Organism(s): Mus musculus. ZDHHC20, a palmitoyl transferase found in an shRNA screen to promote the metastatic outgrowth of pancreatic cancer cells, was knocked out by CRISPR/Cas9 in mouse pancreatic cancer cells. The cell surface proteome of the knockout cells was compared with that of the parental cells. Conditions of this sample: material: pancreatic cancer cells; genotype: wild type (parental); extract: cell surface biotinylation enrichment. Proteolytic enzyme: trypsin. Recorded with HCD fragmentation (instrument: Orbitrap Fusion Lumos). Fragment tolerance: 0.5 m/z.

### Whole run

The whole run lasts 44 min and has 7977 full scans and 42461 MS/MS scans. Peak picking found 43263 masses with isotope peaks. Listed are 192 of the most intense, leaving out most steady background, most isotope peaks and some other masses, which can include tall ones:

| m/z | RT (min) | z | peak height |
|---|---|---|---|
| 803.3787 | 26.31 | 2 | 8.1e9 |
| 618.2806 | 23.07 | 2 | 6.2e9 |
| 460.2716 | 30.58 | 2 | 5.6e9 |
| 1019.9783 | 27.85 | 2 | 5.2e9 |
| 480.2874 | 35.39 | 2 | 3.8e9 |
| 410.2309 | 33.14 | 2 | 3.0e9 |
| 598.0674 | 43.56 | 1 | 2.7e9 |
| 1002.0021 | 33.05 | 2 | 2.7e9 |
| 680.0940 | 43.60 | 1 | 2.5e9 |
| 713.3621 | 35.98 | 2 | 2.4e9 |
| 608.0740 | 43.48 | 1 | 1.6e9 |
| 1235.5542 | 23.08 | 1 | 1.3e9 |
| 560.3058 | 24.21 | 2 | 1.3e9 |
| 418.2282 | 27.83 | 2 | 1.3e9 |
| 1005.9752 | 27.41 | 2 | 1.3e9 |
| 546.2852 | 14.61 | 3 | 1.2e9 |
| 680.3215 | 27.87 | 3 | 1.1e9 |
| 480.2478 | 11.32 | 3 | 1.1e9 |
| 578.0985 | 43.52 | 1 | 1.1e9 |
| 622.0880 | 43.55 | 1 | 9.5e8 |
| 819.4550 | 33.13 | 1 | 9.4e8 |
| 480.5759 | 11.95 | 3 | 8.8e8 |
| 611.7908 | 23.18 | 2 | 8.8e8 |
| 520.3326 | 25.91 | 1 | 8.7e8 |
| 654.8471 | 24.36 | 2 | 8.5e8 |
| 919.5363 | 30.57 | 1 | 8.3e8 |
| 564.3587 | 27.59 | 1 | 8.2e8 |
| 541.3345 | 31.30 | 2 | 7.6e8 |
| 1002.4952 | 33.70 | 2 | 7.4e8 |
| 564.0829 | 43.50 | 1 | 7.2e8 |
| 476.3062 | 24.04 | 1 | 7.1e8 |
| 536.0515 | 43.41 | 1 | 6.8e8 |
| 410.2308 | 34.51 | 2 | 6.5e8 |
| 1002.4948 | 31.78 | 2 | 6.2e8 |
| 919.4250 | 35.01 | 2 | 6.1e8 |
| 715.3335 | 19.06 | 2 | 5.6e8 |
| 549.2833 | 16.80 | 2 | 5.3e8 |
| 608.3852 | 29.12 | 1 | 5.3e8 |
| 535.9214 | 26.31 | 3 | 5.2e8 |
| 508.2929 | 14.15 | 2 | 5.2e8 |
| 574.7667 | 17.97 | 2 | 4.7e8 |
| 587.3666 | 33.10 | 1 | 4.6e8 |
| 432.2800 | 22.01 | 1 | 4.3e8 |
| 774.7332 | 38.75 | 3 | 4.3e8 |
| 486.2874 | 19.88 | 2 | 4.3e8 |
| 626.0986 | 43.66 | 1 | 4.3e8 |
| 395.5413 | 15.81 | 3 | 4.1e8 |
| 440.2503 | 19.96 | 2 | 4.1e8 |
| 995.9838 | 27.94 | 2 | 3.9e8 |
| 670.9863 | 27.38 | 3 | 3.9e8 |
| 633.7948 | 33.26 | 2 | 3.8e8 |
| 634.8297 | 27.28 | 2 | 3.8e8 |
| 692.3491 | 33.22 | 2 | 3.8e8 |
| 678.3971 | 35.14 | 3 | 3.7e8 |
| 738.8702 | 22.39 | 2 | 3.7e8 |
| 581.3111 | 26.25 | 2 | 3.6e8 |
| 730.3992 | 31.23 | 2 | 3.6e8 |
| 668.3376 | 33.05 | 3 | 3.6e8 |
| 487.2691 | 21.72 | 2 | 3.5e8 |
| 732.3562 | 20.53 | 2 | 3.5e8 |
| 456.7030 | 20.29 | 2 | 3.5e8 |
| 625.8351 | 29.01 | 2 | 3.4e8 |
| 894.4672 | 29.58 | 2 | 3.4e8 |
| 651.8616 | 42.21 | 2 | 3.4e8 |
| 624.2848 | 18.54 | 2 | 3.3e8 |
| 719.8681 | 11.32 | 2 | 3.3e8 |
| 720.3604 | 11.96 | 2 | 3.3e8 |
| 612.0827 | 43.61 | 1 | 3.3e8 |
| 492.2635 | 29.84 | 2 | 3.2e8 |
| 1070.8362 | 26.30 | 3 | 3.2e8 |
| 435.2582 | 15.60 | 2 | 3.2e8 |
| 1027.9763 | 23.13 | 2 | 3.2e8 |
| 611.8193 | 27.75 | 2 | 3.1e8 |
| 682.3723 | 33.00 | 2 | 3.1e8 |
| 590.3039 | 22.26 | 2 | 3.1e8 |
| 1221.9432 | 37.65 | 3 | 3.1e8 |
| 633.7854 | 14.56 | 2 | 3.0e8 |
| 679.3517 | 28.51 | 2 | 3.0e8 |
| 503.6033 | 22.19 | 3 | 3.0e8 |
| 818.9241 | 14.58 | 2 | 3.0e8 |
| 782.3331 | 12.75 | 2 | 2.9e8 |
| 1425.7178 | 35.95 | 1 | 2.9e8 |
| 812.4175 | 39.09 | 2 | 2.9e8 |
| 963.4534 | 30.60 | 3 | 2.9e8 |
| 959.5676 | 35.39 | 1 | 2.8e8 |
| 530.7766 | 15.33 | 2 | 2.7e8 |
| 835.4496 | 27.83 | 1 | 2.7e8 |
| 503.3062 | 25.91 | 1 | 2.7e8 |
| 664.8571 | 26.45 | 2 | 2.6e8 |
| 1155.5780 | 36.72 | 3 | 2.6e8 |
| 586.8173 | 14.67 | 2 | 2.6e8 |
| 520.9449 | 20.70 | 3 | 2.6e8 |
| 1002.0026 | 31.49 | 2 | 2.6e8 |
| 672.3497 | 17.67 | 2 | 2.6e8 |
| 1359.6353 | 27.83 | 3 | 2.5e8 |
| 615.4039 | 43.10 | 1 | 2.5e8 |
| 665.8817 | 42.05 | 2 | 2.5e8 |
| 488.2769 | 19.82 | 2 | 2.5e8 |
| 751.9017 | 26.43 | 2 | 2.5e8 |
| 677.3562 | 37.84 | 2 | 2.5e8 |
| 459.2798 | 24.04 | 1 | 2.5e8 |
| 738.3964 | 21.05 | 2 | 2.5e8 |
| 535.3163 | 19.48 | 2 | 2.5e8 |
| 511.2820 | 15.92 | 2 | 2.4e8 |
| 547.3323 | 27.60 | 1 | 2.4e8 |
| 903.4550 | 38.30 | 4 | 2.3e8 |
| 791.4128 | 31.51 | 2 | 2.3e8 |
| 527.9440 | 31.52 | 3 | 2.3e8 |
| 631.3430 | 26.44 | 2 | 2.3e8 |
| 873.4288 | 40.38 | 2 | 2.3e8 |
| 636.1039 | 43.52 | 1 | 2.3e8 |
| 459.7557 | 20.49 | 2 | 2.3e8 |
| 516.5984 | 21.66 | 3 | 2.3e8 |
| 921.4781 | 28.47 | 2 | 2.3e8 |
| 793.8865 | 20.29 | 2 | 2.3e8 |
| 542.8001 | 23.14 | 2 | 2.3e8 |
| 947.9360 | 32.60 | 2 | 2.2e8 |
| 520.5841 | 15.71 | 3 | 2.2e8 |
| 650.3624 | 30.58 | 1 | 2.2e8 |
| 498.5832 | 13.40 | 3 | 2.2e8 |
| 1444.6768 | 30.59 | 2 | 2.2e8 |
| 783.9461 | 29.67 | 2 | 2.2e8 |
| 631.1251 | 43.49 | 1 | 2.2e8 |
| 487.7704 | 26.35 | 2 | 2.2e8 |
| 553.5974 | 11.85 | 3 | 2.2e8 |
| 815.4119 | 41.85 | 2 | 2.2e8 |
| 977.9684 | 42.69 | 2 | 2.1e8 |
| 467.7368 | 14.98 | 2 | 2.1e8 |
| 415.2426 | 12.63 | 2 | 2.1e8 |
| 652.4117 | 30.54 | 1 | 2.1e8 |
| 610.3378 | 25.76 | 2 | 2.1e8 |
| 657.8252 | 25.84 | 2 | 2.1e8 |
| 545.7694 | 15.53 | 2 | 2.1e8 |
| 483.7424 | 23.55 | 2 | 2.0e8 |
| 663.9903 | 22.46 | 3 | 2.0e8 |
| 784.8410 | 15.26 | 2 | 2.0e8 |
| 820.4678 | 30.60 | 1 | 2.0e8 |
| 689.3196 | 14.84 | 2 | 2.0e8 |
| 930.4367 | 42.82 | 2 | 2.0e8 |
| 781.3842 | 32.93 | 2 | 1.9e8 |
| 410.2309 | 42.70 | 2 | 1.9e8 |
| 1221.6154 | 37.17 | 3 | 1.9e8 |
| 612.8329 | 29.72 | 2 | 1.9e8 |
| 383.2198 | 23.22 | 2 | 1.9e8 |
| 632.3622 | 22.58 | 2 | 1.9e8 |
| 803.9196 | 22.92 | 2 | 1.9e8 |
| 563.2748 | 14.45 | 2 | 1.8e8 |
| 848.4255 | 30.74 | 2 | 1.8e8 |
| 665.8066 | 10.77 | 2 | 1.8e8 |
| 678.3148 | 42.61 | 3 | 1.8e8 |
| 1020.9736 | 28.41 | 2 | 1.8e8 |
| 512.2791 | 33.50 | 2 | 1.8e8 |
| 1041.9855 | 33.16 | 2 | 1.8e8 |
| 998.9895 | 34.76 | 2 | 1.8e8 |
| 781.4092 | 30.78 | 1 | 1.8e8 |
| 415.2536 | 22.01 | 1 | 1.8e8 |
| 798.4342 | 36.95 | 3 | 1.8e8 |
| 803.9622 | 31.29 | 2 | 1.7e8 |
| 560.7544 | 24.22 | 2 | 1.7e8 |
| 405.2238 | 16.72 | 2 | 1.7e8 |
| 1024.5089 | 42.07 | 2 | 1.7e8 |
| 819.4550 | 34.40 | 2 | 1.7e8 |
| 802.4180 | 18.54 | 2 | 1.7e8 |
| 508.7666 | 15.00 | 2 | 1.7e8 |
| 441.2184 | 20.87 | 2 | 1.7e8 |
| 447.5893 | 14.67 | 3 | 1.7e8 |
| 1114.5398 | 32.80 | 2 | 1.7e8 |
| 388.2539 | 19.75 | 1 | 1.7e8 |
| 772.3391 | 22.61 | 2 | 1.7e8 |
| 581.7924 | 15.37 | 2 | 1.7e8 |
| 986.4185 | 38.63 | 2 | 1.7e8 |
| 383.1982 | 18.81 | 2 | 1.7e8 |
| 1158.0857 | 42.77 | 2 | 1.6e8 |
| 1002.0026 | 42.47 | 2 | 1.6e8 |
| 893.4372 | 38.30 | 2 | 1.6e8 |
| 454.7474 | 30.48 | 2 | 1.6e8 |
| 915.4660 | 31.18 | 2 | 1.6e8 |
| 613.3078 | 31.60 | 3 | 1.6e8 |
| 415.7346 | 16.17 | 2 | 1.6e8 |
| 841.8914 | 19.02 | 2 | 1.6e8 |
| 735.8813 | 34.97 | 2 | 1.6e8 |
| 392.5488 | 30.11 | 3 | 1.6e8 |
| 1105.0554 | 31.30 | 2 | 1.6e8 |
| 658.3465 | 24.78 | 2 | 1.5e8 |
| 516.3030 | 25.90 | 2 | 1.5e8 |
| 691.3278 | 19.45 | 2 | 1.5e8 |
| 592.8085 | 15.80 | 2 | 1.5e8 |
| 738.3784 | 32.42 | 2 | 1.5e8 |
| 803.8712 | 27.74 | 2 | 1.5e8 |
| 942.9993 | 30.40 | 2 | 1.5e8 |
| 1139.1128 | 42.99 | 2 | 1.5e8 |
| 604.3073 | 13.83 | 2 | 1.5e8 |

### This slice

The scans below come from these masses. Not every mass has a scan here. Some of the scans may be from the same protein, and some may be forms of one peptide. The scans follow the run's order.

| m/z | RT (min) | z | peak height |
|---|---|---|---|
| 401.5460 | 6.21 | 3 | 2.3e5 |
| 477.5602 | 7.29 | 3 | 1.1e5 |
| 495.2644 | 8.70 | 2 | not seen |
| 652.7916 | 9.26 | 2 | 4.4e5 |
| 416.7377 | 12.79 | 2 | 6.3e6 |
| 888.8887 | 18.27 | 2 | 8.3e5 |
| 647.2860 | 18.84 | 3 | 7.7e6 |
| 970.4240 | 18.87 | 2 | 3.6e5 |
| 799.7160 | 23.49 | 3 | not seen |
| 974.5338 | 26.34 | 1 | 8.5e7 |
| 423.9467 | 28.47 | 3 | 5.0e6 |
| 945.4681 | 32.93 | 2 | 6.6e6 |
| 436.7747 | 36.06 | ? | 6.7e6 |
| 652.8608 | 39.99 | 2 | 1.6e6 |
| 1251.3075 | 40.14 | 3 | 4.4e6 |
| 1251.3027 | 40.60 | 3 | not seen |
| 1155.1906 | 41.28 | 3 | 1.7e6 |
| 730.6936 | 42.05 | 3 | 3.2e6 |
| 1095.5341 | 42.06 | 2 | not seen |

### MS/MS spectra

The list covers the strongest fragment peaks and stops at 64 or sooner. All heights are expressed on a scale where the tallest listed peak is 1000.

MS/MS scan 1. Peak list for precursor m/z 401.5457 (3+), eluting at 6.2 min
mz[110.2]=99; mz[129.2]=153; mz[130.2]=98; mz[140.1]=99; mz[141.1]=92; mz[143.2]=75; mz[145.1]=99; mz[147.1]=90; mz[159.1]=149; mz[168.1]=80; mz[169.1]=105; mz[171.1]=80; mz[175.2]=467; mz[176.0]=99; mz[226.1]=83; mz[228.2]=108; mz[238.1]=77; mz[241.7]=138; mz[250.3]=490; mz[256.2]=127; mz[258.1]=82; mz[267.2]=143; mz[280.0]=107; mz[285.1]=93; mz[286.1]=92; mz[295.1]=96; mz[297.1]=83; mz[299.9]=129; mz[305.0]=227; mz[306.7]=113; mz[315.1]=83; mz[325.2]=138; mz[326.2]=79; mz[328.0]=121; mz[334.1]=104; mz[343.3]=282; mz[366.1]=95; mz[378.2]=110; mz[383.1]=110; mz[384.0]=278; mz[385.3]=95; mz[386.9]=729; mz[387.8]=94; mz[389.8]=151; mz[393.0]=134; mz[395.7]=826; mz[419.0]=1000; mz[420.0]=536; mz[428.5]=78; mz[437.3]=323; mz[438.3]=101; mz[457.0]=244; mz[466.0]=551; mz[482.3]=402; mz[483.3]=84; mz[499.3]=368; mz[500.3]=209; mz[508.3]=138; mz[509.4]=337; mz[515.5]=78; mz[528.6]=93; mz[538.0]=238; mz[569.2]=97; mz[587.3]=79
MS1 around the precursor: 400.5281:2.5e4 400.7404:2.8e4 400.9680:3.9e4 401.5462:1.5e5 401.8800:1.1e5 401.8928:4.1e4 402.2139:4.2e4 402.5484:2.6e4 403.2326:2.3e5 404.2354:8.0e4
Fragment annotation:
y1	175.2
y4	499.3
y4^2+	250.3
y6^2+	343.3
y7^2+	386.9
y8^2+	437.3
y9^2+	466.0
y10^2+	509.4
y11^2+	538.0
b2-H2O	168.1
b7-H2O	587.3
prec-H2O^3+	395.7
Top hit: QGSGTSSVPARR (almost certain)
From: Solute carrier organic anion transporter family member 2A1 (Slco2a1, Q9EPT5)

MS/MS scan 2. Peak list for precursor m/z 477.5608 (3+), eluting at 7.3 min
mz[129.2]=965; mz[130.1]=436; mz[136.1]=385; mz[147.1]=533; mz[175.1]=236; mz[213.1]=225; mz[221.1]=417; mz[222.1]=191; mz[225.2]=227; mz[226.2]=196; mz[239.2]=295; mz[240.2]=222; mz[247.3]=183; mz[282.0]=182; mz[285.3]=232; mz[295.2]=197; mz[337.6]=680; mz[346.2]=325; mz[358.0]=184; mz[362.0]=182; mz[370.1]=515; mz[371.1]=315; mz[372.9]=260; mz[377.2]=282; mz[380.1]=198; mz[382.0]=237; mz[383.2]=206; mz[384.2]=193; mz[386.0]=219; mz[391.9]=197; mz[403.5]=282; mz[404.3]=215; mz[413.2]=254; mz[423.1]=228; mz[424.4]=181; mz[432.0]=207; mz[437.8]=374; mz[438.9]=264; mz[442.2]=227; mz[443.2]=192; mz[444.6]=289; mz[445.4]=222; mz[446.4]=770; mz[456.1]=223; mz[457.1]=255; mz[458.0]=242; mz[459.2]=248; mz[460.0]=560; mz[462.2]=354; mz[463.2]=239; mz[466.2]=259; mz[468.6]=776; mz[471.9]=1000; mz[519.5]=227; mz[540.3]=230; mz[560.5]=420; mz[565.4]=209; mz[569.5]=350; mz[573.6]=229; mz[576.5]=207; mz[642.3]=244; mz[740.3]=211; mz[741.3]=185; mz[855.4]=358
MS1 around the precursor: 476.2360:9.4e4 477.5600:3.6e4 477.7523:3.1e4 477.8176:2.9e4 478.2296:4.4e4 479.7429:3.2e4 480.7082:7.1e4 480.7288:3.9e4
Fragment annotation:
y1	147.1
y3	377.2
y4	540.3
y6	740.3
y7	855.4
y10^2+	573.6
b2	285.3
b5	576.5
b6^2+	346.2
b7^2+	382.0
b8^2+	446.4
y1-H2O	129.2
prec-H2O^3+	471.9
imm Y	136.1
Top hit: QRHGPDAEYTEK (almost certain)
From: Ephrin type-B receptor 3 (Ephb3, P54754)

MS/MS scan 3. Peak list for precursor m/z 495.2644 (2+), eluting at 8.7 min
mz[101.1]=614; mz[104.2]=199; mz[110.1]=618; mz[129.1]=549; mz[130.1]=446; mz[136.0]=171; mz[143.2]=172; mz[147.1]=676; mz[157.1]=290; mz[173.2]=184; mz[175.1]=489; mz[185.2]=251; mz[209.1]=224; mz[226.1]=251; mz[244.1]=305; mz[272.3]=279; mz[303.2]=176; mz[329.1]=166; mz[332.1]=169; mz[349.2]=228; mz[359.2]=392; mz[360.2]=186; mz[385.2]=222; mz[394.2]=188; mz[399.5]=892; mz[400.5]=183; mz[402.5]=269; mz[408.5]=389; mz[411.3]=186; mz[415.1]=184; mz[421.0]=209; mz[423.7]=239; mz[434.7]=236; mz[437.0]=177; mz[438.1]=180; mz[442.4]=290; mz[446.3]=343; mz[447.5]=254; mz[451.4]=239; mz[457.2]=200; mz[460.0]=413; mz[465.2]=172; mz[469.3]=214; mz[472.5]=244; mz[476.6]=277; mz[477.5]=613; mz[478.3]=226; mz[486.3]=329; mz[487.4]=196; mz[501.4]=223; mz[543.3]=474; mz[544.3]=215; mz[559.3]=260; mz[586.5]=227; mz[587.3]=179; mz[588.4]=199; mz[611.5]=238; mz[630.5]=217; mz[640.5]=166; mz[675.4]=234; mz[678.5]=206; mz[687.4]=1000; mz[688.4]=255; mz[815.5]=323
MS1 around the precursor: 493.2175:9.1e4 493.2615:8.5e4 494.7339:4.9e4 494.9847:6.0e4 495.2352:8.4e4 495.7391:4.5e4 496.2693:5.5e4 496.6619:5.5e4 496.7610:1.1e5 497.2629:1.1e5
Fragment annotation:
y4	501.4
y5	630.5
y7	815.5
y7^2+	408.5
y8^2+	460.0
b2	175.1
b6	588.4
y1-H2O	129.1
b2-H2O	157.1
y1 or a2	147.1
y2 or b3	303.2
y6 or b7	687.4
prec-H2O^2+	486.3
Top hit: ACQGEVVRK (almost certain)
From: Bifunctional glutamate/proline--tRNA ligase (Eprs1, Q8CGC7)

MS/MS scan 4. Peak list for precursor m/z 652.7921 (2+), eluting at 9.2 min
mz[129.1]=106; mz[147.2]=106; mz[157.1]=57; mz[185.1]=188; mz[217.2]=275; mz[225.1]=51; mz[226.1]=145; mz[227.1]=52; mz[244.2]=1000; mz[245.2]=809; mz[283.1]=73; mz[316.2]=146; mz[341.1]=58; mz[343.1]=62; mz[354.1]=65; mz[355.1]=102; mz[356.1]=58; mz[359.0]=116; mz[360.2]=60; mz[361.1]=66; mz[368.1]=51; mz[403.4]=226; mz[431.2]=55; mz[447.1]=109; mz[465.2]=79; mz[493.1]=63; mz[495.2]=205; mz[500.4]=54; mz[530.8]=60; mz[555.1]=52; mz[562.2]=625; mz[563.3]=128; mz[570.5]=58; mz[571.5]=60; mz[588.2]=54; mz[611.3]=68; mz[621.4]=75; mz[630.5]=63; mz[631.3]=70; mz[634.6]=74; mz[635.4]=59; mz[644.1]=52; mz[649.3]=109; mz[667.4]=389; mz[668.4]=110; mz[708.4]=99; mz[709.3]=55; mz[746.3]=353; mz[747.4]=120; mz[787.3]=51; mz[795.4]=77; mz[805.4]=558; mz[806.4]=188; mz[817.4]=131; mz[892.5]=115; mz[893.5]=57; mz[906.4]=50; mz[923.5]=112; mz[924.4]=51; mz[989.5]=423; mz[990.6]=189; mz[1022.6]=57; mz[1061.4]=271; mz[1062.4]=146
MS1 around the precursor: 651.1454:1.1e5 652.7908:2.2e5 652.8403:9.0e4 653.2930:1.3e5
Fragment annotation:
y1	147.2
y2	244.2
y5	611.3
y6	708.4
y7	805.4
y7^2+	403.4
y8	892.5
y9	989.5
y9^2+	495.2
y10^2+	530.8
b3	316.2
b10	1061.4
y1-H2O	129.1
y2-H2O	226.1
y3-H2O	341.1
y7-H2O	787.3
a2	217.2
y6 isotope	709.3
y7 isotope	806.4
y8 isotope	893.5
y9 isotope	990.6
b10 isotope	1062.4
Top hit: DEAPSPPHDDPK (almost certain)
From: Interleukin-10 receptor subunit beta (Il10rb, Q61190)

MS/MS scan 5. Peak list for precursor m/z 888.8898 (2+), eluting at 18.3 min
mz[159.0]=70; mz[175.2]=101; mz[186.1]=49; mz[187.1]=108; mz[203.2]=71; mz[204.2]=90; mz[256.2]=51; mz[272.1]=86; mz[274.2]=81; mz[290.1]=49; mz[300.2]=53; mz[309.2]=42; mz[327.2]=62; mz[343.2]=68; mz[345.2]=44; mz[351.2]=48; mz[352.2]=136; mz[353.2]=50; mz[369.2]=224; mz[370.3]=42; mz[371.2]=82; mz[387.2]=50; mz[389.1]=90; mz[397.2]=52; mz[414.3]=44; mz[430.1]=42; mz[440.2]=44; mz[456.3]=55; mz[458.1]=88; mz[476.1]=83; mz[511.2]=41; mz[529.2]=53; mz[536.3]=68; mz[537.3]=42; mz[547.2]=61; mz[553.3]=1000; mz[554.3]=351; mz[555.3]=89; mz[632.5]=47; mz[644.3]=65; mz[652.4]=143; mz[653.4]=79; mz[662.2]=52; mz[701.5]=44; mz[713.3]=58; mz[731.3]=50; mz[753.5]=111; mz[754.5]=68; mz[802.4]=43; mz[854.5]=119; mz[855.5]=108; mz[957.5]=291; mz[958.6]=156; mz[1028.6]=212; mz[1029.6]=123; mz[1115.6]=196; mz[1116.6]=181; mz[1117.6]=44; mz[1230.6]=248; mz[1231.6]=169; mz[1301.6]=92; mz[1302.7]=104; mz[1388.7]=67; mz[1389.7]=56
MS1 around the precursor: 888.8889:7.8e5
Fragment annotation:
y1	175.2
y2	272.1
y3	369.2
y4	456.3
y5	553.3
y6	652.4
y7	753.5
y8	854.5
y9	957.5
y10	1028.6
y11	1115.6
y12	1230.6
y13	1301.6
y14	1388.7
b2	187.1
b3	274.2
b4	389.1
b5	476.1
b6	547.2
b7	662.2
y3-H2O	351.2
y3-NH3	352.2
y5-NH3	536.3
b3-H2O	256.2
b4-H2O	371.2
b5-H2O	458.1
b6-H2O	529.2
b7-H2O	644.3
b8-H2O	731.3
b9-H2O	802.4
a2	159.0
y3 isotope	370.3
y5 isotope	554.3
y6 isotope	653.4
y7 isotope	754.5
y9 isotope	958.6
y10 isotope	1029.6
y12 isotope	1231.6
y14 isotope	1389.7
Top hit: ADSDSADSACTTVPSPPR (almost certain)
From: Ephrin type-B receptor 3 (Ephb3, P54754)

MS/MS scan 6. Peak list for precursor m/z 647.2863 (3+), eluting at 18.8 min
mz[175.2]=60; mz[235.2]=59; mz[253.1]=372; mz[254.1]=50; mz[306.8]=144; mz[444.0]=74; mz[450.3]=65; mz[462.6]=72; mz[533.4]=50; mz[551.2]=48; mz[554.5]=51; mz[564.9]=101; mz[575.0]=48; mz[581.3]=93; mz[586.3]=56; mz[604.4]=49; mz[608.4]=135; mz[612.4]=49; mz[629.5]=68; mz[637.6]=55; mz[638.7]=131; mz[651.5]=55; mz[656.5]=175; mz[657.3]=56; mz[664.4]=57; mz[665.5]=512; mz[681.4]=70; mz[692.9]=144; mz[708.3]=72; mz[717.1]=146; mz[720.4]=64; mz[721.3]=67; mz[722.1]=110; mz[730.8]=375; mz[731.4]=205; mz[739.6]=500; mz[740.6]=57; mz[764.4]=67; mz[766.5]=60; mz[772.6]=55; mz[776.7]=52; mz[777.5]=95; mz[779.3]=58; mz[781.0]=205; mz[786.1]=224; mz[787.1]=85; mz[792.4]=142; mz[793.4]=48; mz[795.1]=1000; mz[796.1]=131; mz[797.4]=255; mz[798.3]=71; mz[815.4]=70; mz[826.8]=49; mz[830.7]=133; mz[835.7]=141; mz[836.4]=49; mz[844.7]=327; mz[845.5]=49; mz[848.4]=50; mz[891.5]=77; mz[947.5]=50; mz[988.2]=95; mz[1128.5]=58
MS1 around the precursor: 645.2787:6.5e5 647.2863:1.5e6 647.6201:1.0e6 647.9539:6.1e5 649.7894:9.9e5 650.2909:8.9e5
Fragment annotation:
y2	253.1
b5	450.3
b6	581.3
b8	797.4
b11	1128.5
b11^2+	564.9
b12^2+	608.4
b13^2+	665.5
b14^2+	730.8
b15^2+	795.1
b16^2+	844.7
y2-H2O	235.2
y6-NH3	708.3
b8-H2O	779.3
b13-H2O^2+	656.5
b14-H2O^2+	722.1
b15-H2O^2+	786.1
b16-H2O^2+	835.7
b8 isotope	798.3
Top hit: GPGTHMSEPPHSNMQVYA (almost certain)
From: Neurogenic locus notch homolog protein 2 (Notch2, O35516)

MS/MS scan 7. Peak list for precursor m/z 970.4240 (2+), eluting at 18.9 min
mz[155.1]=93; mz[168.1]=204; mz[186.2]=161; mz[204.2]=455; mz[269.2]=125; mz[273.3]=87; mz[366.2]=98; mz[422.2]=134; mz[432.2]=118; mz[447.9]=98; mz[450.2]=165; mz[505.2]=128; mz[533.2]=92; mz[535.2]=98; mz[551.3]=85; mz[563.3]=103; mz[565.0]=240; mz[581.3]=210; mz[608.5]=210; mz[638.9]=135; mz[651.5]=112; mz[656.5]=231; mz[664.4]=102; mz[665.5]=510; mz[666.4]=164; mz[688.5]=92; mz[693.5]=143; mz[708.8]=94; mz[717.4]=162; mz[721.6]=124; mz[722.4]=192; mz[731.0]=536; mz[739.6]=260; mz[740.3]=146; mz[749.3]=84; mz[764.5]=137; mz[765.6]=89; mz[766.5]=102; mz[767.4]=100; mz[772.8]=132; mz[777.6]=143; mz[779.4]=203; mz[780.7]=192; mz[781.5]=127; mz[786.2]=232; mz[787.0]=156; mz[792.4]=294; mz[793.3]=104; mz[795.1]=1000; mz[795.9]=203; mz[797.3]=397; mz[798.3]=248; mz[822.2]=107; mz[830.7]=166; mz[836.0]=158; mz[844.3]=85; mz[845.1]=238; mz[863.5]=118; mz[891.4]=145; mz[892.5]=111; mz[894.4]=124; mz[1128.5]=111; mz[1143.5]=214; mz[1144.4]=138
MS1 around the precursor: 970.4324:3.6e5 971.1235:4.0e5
Same neutral mass as scan 6, at another charge and at about the same time. The peaks in common include scan 6's b5, b6, b8, b11, b13^2+, b14^2+ and b15^2+.
Fragment annotation:
y10	1143.5
b2	155.1
b5	450.2
b6	581.3
b8	797.3
b9	894.4
b11	1128.5
b13^2+	665.5
b14^2+	731.0
b15^2+	795.1
b5-H2O	432.2
b6-H2O	563.3
b8-H2O	779.4
a5	422.2
b8 isotope	798.3
y10 isotope	1144.4
Top hit: GPGTHMSEPPHSNMQVYA (almost certain)
From: Neurogenic locus notch homolog protein 2 (Notch2, O35516)

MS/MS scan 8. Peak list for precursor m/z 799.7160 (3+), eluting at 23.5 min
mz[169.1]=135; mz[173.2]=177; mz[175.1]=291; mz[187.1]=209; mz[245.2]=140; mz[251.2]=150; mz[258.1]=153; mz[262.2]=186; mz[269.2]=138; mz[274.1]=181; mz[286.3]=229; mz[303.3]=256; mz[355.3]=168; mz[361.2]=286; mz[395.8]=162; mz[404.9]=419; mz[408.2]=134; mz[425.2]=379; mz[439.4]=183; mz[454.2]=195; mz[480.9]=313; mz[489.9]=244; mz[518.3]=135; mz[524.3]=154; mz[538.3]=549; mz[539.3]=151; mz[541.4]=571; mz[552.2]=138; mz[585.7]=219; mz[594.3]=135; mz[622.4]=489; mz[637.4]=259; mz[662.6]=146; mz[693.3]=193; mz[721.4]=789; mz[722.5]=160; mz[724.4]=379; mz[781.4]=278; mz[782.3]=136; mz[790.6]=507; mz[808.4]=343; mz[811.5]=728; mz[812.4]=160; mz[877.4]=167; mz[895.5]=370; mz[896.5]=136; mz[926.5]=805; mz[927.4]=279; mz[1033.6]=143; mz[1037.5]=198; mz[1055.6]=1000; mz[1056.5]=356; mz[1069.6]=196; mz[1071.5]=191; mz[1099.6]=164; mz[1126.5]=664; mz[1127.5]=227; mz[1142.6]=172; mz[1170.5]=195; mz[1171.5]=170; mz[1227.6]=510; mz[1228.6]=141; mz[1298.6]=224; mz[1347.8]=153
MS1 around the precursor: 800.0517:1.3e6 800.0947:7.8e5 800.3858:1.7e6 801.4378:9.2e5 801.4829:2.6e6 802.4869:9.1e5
Fragment annotation:
y1	175.1
y2	262.2
y3	425.2
y4	538.3
y5	637.4
y6	724.4
y7	811.5
y8	926.5
y9	1055.6
y10	1126.5
y11	1227.6
y12	1298.6
b2	286.3
b4	454.2
b6	622.4
b7	721.4
b7^2+	361.2
b8	808.4
b8^2+	404.9
b9	895.5
b11	1099.6
b12	1170.5
b12^2+	585.7
y3-NH3	408.2
y9-H2O	1037.5
b9-H2O	877.4
b11-H2O^2+	541.4
a2	258.1
a3	355.3
y4 isotope	539.3
b7 isotope	722.5
y7 isotope	812.4
b9 isotope	896.5
y8 isotope	927.4
y10 isotope	1127.5
b12 isotope	1171.5
y11 isotope	1228.6
Top hit: ERPAPAVSSTCATAEDSSVLYSR (almost certain)
From: Bifunctional glutamate/proline--tRNA ligase (Eprs1, Q8CGC7)

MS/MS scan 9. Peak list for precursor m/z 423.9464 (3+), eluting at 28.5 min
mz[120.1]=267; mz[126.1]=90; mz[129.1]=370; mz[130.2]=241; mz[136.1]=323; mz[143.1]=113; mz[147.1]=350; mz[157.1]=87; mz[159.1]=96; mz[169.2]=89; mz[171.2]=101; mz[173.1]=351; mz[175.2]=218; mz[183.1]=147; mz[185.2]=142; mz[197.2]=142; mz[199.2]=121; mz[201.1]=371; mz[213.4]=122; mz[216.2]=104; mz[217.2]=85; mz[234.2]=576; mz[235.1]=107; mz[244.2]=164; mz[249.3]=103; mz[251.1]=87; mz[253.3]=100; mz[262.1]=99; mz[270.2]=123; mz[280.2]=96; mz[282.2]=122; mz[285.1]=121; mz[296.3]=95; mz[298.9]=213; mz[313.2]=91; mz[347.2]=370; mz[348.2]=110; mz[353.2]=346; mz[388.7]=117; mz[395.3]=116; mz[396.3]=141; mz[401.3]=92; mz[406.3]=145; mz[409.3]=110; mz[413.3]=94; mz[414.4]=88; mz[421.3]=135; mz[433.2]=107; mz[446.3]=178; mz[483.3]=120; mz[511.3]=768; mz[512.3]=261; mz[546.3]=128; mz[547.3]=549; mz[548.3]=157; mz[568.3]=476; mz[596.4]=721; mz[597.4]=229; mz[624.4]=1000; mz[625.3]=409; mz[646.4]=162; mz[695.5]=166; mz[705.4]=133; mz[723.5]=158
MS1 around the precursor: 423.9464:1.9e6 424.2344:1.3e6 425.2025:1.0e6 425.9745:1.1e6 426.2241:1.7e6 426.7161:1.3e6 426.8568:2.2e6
Fragment annotation:
y1	147.1
y2	234.2
y3	347.2
y4	446.3
y5	547.3
y6	646.4
b2	270.2
b2^2+	136.1
b3^2+	171.2
b5	511.3
b6	624.4
b7	723.5
y1-H2O	129.1
y2-H2O	216.2
a5	483.3
a3 or b6^2+	313.2
b5 isotope	512.3
y5 isotope	548.3
b6 isotope	625.3
Top hit: IRAIGLVTVISK (almost certain)
From: Prostate stem cell antigen (Psca, P57096)

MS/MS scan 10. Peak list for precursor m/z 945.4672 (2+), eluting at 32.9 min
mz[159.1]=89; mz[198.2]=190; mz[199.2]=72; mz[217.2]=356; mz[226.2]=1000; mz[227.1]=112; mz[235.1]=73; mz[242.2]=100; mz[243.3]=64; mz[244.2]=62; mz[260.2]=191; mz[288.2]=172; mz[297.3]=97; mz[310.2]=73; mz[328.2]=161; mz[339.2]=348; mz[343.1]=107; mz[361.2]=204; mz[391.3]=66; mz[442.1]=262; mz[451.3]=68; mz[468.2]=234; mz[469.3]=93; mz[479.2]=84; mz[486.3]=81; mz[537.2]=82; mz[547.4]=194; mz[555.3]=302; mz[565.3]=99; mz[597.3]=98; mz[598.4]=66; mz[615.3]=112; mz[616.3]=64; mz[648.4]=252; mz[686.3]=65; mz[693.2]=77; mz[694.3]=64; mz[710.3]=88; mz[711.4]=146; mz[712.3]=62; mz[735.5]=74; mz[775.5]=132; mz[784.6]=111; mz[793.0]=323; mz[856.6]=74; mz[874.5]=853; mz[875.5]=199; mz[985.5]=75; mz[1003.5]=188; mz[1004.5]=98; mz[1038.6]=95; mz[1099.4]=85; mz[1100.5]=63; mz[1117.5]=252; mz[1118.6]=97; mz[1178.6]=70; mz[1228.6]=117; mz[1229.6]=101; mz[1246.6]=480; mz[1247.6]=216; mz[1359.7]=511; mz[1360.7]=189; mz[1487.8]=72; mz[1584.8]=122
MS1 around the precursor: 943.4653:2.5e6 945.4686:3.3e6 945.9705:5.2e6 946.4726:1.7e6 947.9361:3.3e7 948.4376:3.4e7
Fragment annotation:
y2	260.2
y3	361.2
y4	547.4
y5	648.4
y7	874.5
y8	1003.5
y9	1117.5
y10	1246.6
y11	1359.7
y12	1487.8
y13	1584.8
y13^2+	793.0
b2	235.1
y2-H2O	242.2
y3-H2O	343.1
y7-H2O	856.6
y8-H2O	985.5
y10-H2O	1228.6
y12-H2O^2+	735.5
b2-H2O	217.2
b3-H2O	288.2
imm W	159.1
y7 isotope	875.5
y8 isotope	1004.5
y9 isotope	1118.6
y10-H2O isotope	1229.6
y10 isotope	1247.6
y11 isotope	1360.7
Top hit: FSAPQIENEPETWTLK (almost certain)
From: Interleukin-10 receptor subunit beta (Il10rb, Q61190)

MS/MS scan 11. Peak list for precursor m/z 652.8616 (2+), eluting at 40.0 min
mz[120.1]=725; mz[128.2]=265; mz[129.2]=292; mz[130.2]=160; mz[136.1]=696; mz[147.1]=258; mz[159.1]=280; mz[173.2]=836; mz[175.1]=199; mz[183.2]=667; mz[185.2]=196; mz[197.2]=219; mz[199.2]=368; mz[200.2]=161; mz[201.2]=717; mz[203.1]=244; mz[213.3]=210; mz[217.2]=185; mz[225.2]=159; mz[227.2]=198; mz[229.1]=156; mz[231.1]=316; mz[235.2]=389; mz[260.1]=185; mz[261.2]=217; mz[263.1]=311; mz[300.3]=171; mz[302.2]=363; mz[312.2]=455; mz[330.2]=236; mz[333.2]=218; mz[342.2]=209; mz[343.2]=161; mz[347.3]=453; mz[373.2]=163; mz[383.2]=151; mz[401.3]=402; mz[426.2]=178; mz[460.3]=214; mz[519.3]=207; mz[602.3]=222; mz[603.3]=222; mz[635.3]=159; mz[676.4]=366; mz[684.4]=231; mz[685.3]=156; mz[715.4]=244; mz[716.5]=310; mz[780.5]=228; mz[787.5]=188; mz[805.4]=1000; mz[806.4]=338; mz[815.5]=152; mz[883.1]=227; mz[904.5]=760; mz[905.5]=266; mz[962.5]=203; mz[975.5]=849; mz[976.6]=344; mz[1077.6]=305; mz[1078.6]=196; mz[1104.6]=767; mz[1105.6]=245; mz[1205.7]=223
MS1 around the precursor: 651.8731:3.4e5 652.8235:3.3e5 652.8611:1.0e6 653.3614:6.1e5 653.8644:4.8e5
Fragment annotation:
y1	147.1
y2	260.1
y3	347.3
y4	460.3
y6	676.4
y7	805.4
y8	904.5
y9	975.5
y10	1104.6
y11	1205.7
y11^2+	603.3
b2	201.2
b3	330.2
b4	401.3
y1-H2O	129.2
y7-H2O	787.5
b2-H2O	183.2
b3-H2O	312.2
b4-H2O	383.2
a2	173.2
a3	302.2
a4	373.2
y7 isotope	806.4
y8 isotope	905.5
y9 isotope	976.6
y10 isotope	1105.6
Top hit: VTEAVECLLSLK (almost certain)
From: Bifunctional glutamate/proline--tRNA ligase (Eprs1, Q8CGC7)

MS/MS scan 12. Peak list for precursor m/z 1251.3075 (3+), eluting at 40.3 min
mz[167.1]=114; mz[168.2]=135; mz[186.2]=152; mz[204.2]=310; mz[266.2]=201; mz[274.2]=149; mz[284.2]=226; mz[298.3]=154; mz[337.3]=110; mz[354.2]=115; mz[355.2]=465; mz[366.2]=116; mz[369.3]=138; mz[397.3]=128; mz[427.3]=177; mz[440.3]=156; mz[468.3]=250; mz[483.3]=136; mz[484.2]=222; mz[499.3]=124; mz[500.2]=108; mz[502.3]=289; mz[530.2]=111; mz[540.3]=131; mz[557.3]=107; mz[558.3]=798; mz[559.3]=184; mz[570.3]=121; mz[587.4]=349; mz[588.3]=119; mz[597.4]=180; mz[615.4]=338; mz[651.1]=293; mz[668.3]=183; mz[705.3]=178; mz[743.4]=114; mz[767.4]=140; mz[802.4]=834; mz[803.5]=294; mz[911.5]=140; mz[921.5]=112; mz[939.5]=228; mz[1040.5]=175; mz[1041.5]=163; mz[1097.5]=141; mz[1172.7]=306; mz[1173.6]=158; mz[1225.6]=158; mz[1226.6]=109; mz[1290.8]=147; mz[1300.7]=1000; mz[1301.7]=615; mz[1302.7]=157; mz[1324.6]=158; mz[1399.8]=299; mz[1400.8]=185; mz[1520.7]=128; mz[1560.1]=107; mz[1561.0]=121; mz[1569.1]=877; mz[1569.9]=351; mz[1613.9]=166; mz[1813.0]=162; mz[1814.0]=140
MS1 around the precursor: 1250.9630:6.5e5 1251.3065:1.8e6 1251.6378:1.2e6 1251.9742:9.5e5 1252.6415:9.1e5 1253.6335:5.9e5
Fragment annotation:
y2	204.2
y6	558.3
y7	705.3
y8	802.4
y9	939.5
y12	1300.7
y12^2+	651.1
y13	1399.8
y15	1613.9
y17	1813.0
y28^2+	1520.7
y29^2+	1569.1
b3	298.3
b4	397.3
b5	468.3
b6	615.4
b11	1172.7
y2-H2O	186.2
y6-H2O	540.3
y9-H2O	921.5
b6-H2O	597.4
b17-H2O^2+	911.5
a4	369.3
a5	440.3
y6 isotope	559.3
y8 isotope	803.5
b11 isotope	1173.6
y12 isotope	1301.7
y13 isotope	1400.8
y17 isotope	1814.0
Top hit: LPSVAFPPTMMPQQEGQVAQTIVPTYHPFPASVGK selected as M+1 (about even) / LPSVAFPPTMMPQQEGQ[+0.9840]VAQTIVPTYHPFPASVGK (less likely) / LPSVAFPPTMMPQQEGQVAQ[+0.9840]TIVPTYHPFPASVGK (less likely) / LPSVAFPPTMMPQQ[+0.9840]EGQVAQTIVPTYHPFPASVGK (less likely)
From: Neurogenic locus notch homolog protein 2 (Notch2, O35516), if the peptide is right

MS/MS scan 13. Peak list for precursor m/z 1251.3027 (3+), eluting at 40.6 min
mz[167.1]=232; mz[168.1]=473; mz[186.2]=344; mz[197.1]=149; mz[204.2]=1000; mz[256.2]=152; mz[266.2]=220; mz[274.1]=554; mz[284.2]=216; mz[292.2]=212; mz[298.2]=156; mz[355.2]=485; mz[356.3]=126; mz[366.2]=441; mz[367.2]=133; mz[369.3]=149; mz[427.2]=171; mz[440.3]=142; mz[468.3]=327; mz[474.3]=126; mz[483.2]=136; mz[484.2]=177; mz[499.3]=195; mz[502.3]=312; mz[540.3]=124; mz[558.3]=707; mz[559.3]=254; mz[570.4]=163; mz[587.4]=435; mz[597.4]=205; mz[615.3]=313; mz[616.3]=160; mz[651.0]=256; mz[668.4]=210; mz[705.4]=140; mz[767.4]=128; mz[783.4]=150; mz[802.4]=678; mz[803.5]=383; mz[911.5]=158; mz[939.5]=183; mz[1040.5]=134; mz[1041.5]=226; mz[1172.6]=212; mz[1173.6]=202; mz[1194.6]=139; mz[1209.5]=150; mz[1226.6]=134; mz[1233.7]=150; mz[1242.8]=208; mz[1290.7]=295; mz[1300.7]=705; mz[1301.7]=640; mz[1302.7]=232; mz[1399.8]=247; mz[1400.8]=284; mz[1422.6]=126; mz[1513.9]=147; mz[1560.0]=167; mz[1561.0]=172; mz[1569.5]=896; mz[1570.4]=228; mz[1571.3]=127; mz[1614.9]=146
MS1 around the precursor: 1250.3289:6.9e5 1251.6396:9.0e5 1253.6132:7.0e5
Fragment annotation:
y2	204.2
y6	558.3
y7	705.4
y8	802.4
y9	939.5
y12	1300.7
y12^2+	651.0
y13	1399.8
y24^2+	1290.7
y29^2+	1569.5
b3	298.2
b5	468.3
b6	615.3
b10	1041.5
b11	1172.6
b23^2+	1226.6
y2-H2O	186.2
y6-H2O	540.3
b6-H2O	597.4
b17-H2O^2+	911.5
a4	369.3
a5	440.3
y20-H2O^2+ or y29-H2O^3+	1040.5
y6 isotope	559.3
b6 isotope	616.3
y8 isotope	803.5
y12 isotope	1301.7
Top hit: LPSVAFPPTMMPQQEGQVAQ[+0.9840]TIVPTYHPFPASVGK (less likely) / LPSVAFPPTMMPQQEGQ[+0.9840]VAQTIVPTYHPFPASVGK (less likely) / LPSVAFPPTMMPQQ[+0.9840]EGQVAQTIVPTYHPFPASVGK (less likely) / LPSVAFPPTMMPQ[+0.9840]QEGQVAQTIVPTYHPFPASVGK (less likely)
The fragments leave the site open.
From: Neurogenic locus notch homolog protein 2 (Notch2, O35516), if the peptide is right

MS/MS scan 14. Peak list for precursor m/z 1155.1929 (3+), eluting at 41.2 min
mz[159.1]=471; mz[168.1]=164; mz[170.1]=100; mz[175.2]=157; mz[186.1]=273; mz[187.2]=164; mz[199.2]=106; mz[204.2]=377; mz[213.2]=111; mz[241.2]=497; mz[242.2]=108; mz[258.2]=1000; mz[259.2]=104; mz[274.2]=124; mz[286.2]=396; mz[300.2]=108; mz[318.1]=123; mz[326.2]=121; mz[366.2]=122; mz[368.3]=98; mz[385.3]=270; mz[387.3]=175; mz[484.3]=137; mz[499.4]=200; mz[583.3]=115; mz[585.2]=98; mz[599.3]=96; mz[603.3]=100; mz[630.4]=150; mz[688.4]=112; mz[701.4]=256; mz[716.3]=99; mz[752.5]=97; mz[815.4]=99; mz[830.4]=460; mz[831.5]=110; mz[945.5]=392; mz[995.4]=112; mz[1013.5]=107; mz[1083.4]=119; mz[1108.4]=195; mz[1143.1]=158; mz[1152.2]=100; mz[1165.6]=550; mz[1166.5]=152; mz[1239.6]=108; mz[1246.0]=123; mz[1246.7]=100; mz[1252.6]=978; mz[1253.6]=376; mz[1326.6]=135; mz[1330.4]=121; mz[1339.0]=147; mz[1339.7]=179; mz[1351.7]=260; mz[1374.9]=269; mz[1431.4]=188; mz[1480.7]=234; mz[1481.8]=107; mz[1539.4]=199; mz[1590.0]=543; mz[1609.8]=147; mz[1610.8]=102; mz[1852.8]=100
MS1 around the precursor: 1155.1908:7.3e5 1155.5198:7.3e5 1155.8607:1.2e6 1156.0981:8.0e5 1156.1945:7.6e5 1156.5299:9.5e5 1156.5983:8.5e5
Fragment annotation:
y1	175.2
y3	385.3
y4	499.4
y5	630.4
y6	701.4
y7	830.4
y8	945.5
y9	1108.4
y10	1165.6
y10^2+	583.3
y11	1252.6
y12	1351.7
y13	1480.7
y14	1609.8
y16	1852.8
y19^2+	1083.4
y20^2+	1152.2
y22^2+	1246.0
y23^2+	1339.0
y24^2+	1374.9
y25^2+	1431.4
y27^2+	1539.4
y28^2+	1590.0
b2	286.2
b3	387.3
b5	603.3
b6	716.3
y3-NH3	368.3
y20-H2O^2+	1143.1
b5-H2O	585.2
a2	258.2
a6	688.4
imm W	159.1
y7 isotope	831.5
y10 isotope	1166.5
y11 isotope	1253.6
y13 isotope	1481.8
y14 isotope	1610.8
Top hit: WVTSELAWTSHPESGWEEVSGYDEAMNPIR (almost certain)
From: Ephrin type-B receptor 3 (Ephb3, P54754)

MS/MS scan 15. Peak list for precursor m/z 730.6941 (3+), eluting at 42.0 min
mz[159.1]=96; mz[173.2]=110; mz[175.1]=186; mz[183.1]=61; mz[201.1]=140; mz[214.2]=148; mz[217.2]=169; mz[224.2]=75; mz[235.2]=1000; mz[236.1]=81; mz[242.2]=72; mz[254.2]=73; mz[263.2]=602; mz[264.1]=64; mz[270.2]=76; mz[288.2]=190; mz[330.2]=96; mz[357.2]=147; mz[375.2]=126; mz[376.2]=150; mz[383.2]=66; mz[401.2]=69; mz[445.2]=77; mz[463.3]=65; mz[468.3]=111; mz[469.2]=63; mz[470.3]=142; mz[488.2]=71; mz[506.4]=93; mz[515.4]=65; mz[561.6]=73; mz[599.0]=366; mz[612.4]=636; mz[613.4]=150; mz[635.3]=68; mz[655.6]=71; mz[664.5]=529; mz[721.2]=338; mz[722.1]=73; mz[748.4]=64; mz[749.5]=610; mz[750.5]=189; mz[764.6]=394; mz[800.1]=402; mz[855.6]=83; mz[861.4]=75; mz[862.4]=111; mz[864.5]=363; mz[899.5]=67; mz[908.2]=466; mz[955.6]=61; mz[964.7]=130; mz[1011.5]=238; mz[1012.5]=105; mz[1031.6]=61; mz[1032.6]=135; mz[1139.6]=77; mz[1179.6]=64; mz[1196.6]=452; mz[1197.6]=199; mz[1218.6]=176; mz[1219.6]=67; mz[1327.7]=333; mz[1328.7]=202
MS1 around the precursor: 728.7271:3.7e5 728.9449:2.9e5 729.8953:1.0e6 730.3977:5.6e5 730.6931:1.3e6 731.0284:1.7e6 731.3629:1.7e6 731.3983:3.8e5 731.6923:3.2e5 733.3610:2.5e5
Fragment annotation:
y1	175.1
y2	288.2
y3	401.2
y3^2+	201.1
y4	515.4
y5	612.4
y6	749.5
y8	1011.5
y8^2+	506.4
y9	1139.6
y10	1196.6
y10^2+	599.0
y11	1327.7
y11^2+	664.5
y13^2+	764.6
y14^2+	800.1
y16^2+	908.2
y17^2+	964.7
b2	263.2
b3	376.2
b4	463.3
y2-H2O	270.2
y3-H2O	383.2
y15-H2O^2+	855.6
y17-H2O^2+	955.6
b4-H2O	445.2
a2	235.2
a6	635.3
y12^2+ or b13^2+	721.2
y7 or y15^2+	864.5
y5 isotope	613.4
y6 isotope	750.5
y8 isotope	1012.5
y10 isotope	1197.6
y11 isotope	1328.7
Top hit: DFLSEASIMGQFDHPNIIR (almost certain)
From: Ephrin type-B receptor 3 (Ephb3, P54754) (or a close relative)

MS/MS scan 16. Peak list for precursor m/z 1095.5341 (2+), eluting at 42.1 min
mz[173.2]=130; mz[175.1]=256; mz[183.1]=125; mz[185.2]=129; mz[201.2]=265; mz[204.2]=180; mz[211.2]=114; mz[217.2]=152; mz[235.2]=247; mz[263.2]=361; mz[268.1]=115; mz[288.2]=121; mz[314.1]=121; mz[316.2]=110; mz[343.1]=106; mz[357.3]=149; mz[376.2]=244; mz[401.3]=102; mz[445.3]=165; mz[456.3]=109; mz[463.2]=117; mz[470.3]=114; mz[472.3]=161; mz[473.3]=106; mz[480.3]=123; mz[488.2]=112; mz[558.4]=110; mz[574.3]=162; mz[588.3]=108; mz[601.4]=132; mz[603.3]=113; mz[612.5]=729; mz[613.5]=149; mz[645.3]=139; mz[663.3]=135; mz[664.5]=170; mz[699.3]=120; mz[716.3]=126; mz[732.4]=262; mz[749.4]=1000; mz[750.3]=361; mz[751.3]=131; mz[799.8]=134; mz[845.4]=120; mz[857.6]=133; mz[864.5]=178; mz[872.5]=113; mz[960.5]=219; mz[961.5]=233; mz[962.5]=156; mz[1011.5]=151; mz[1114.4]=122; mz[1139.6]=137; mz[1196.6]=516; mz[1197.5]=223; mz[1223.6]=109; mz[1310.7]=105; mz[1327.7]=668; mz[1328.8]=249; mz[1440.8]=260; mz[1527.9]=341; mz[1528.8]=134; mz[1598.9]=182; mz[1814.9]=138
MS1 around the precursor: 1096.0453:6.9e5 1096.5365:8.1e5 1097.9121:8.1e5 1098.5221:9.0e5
The same neutral mass as scan 15, at another charge and at about the same time. Shared peaks include that scan's y3, y5, y6, y8, y9, y10, y11 and y11^2+.
Fragment annotation:
y1	175.1
y2	288.2
y3	401.3
y5	612.5
y6	749.4
y7	864.5
y8	1011.5
y9	1139.6
y10	1196.6
y11	1327.7
y11^2+	664.5
y12	1440.8
y13	1527.9
y14	1598.9
y16	1814.9
b2	263.2
b3	376.2
b4	463.2
b6	663.3
y11-NH3	1310.7
b4-H2O	445.3
b5-H2O	574.3
b6-H2O	645.3
b7-H2O	732.4
b8-H2O	845.4
a2	235.2
y5 isotope	613.5
y10 isotope	1197.5
y11 isotope	1328.8
y13 isotope	1528.8
Top hit: DFLSEASIMGQFDHPNIIR (almost certain)
From: Ephrin type-B receptor 3 (Ephb3, P54754) (or a close relative)

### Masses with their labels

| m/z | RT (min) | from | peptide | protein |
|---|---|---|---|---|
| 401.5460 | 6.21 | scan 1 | QGSGTSSVPARR | Slco2a1 |
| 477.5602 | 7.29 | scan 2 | QRHGPDAEYTEK | Ephb3 |
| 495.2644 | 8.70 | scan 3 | ACQGEVVRK | Eprs1 |
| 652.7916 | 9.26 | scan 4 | DEAPSPPHDDPK | Il10rb |
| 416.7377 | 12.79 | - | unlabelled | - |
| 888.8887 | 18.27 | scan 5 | ADSDSADSACTTVPSPPR | Ephb3 |
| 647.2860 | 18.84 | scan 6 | GPGTHMSEPPHSNMQVYA | Notch2 |
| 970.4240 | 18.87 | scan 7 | GPGTHMSEPPHSNMQVYA | Notch2 |
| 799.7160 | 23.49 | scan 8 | ERPAPAVSSTCATAEDSSVLYSR | Eprs1 |
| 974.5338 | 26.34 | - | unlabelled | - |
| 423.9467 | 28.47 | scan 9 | IRAIGLVTVISK | Psca |
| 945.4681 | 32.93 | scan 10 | FSAPQIENEPETWTLK | Il10rb |
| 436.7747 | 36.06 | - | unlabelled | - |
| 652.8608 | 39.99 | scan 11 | VTEAVECLLSLK | Eprs1 |
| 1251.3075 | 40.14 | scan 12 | LPSVAFPPTMMPQQEGQVAQTIVPTYHPFPASVGK selected as M+1 (only a guess) | Notch2, if the peptide is right |
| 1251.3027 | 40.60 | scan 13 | LPSVAFPPTMMPQQEGQVAQ[+0.9840]TIVPTYHPFPASVGK (only a guess) | Notch2, if the peptide is right |
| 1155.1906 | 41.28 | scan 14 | WVTSELAWTSHPESGWEEVSGYDEAMNPIR | Ephb3 |
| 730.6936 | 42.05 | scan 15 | DFLSEASIMGQFDHPNIIR | Ephb3 (or a close relative) |
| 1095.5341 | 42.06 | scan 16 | DFLSEASIMGQFDHPNIIR | Ephb3 (or a close relative) |

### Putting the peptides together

- Scans 2, 5, 14, 15 and 16: 4 peptides of Ephrin type-B receptor 3 (Ephb3, P54754). These scans cover residues 39-68, 319-336, 580-591 and 673-691 of its 993 residues. 1 of the peptides could also come from a close relative.
- Scans 3, 8 and 11: 3 peptides of Bifunctional glutamate/proline--tRNA ligase (Eprs1, Q8CGC7). These scans cover residues 734-756, 850-861 and 909-917 of its 1512 residues.
- Scans 4 and 10: 2 peptides of Interleukin-10 receptor subunit beta (Il10rb, Q61190). These scans cover residues 131-146 and 330-341 of its 349 residues.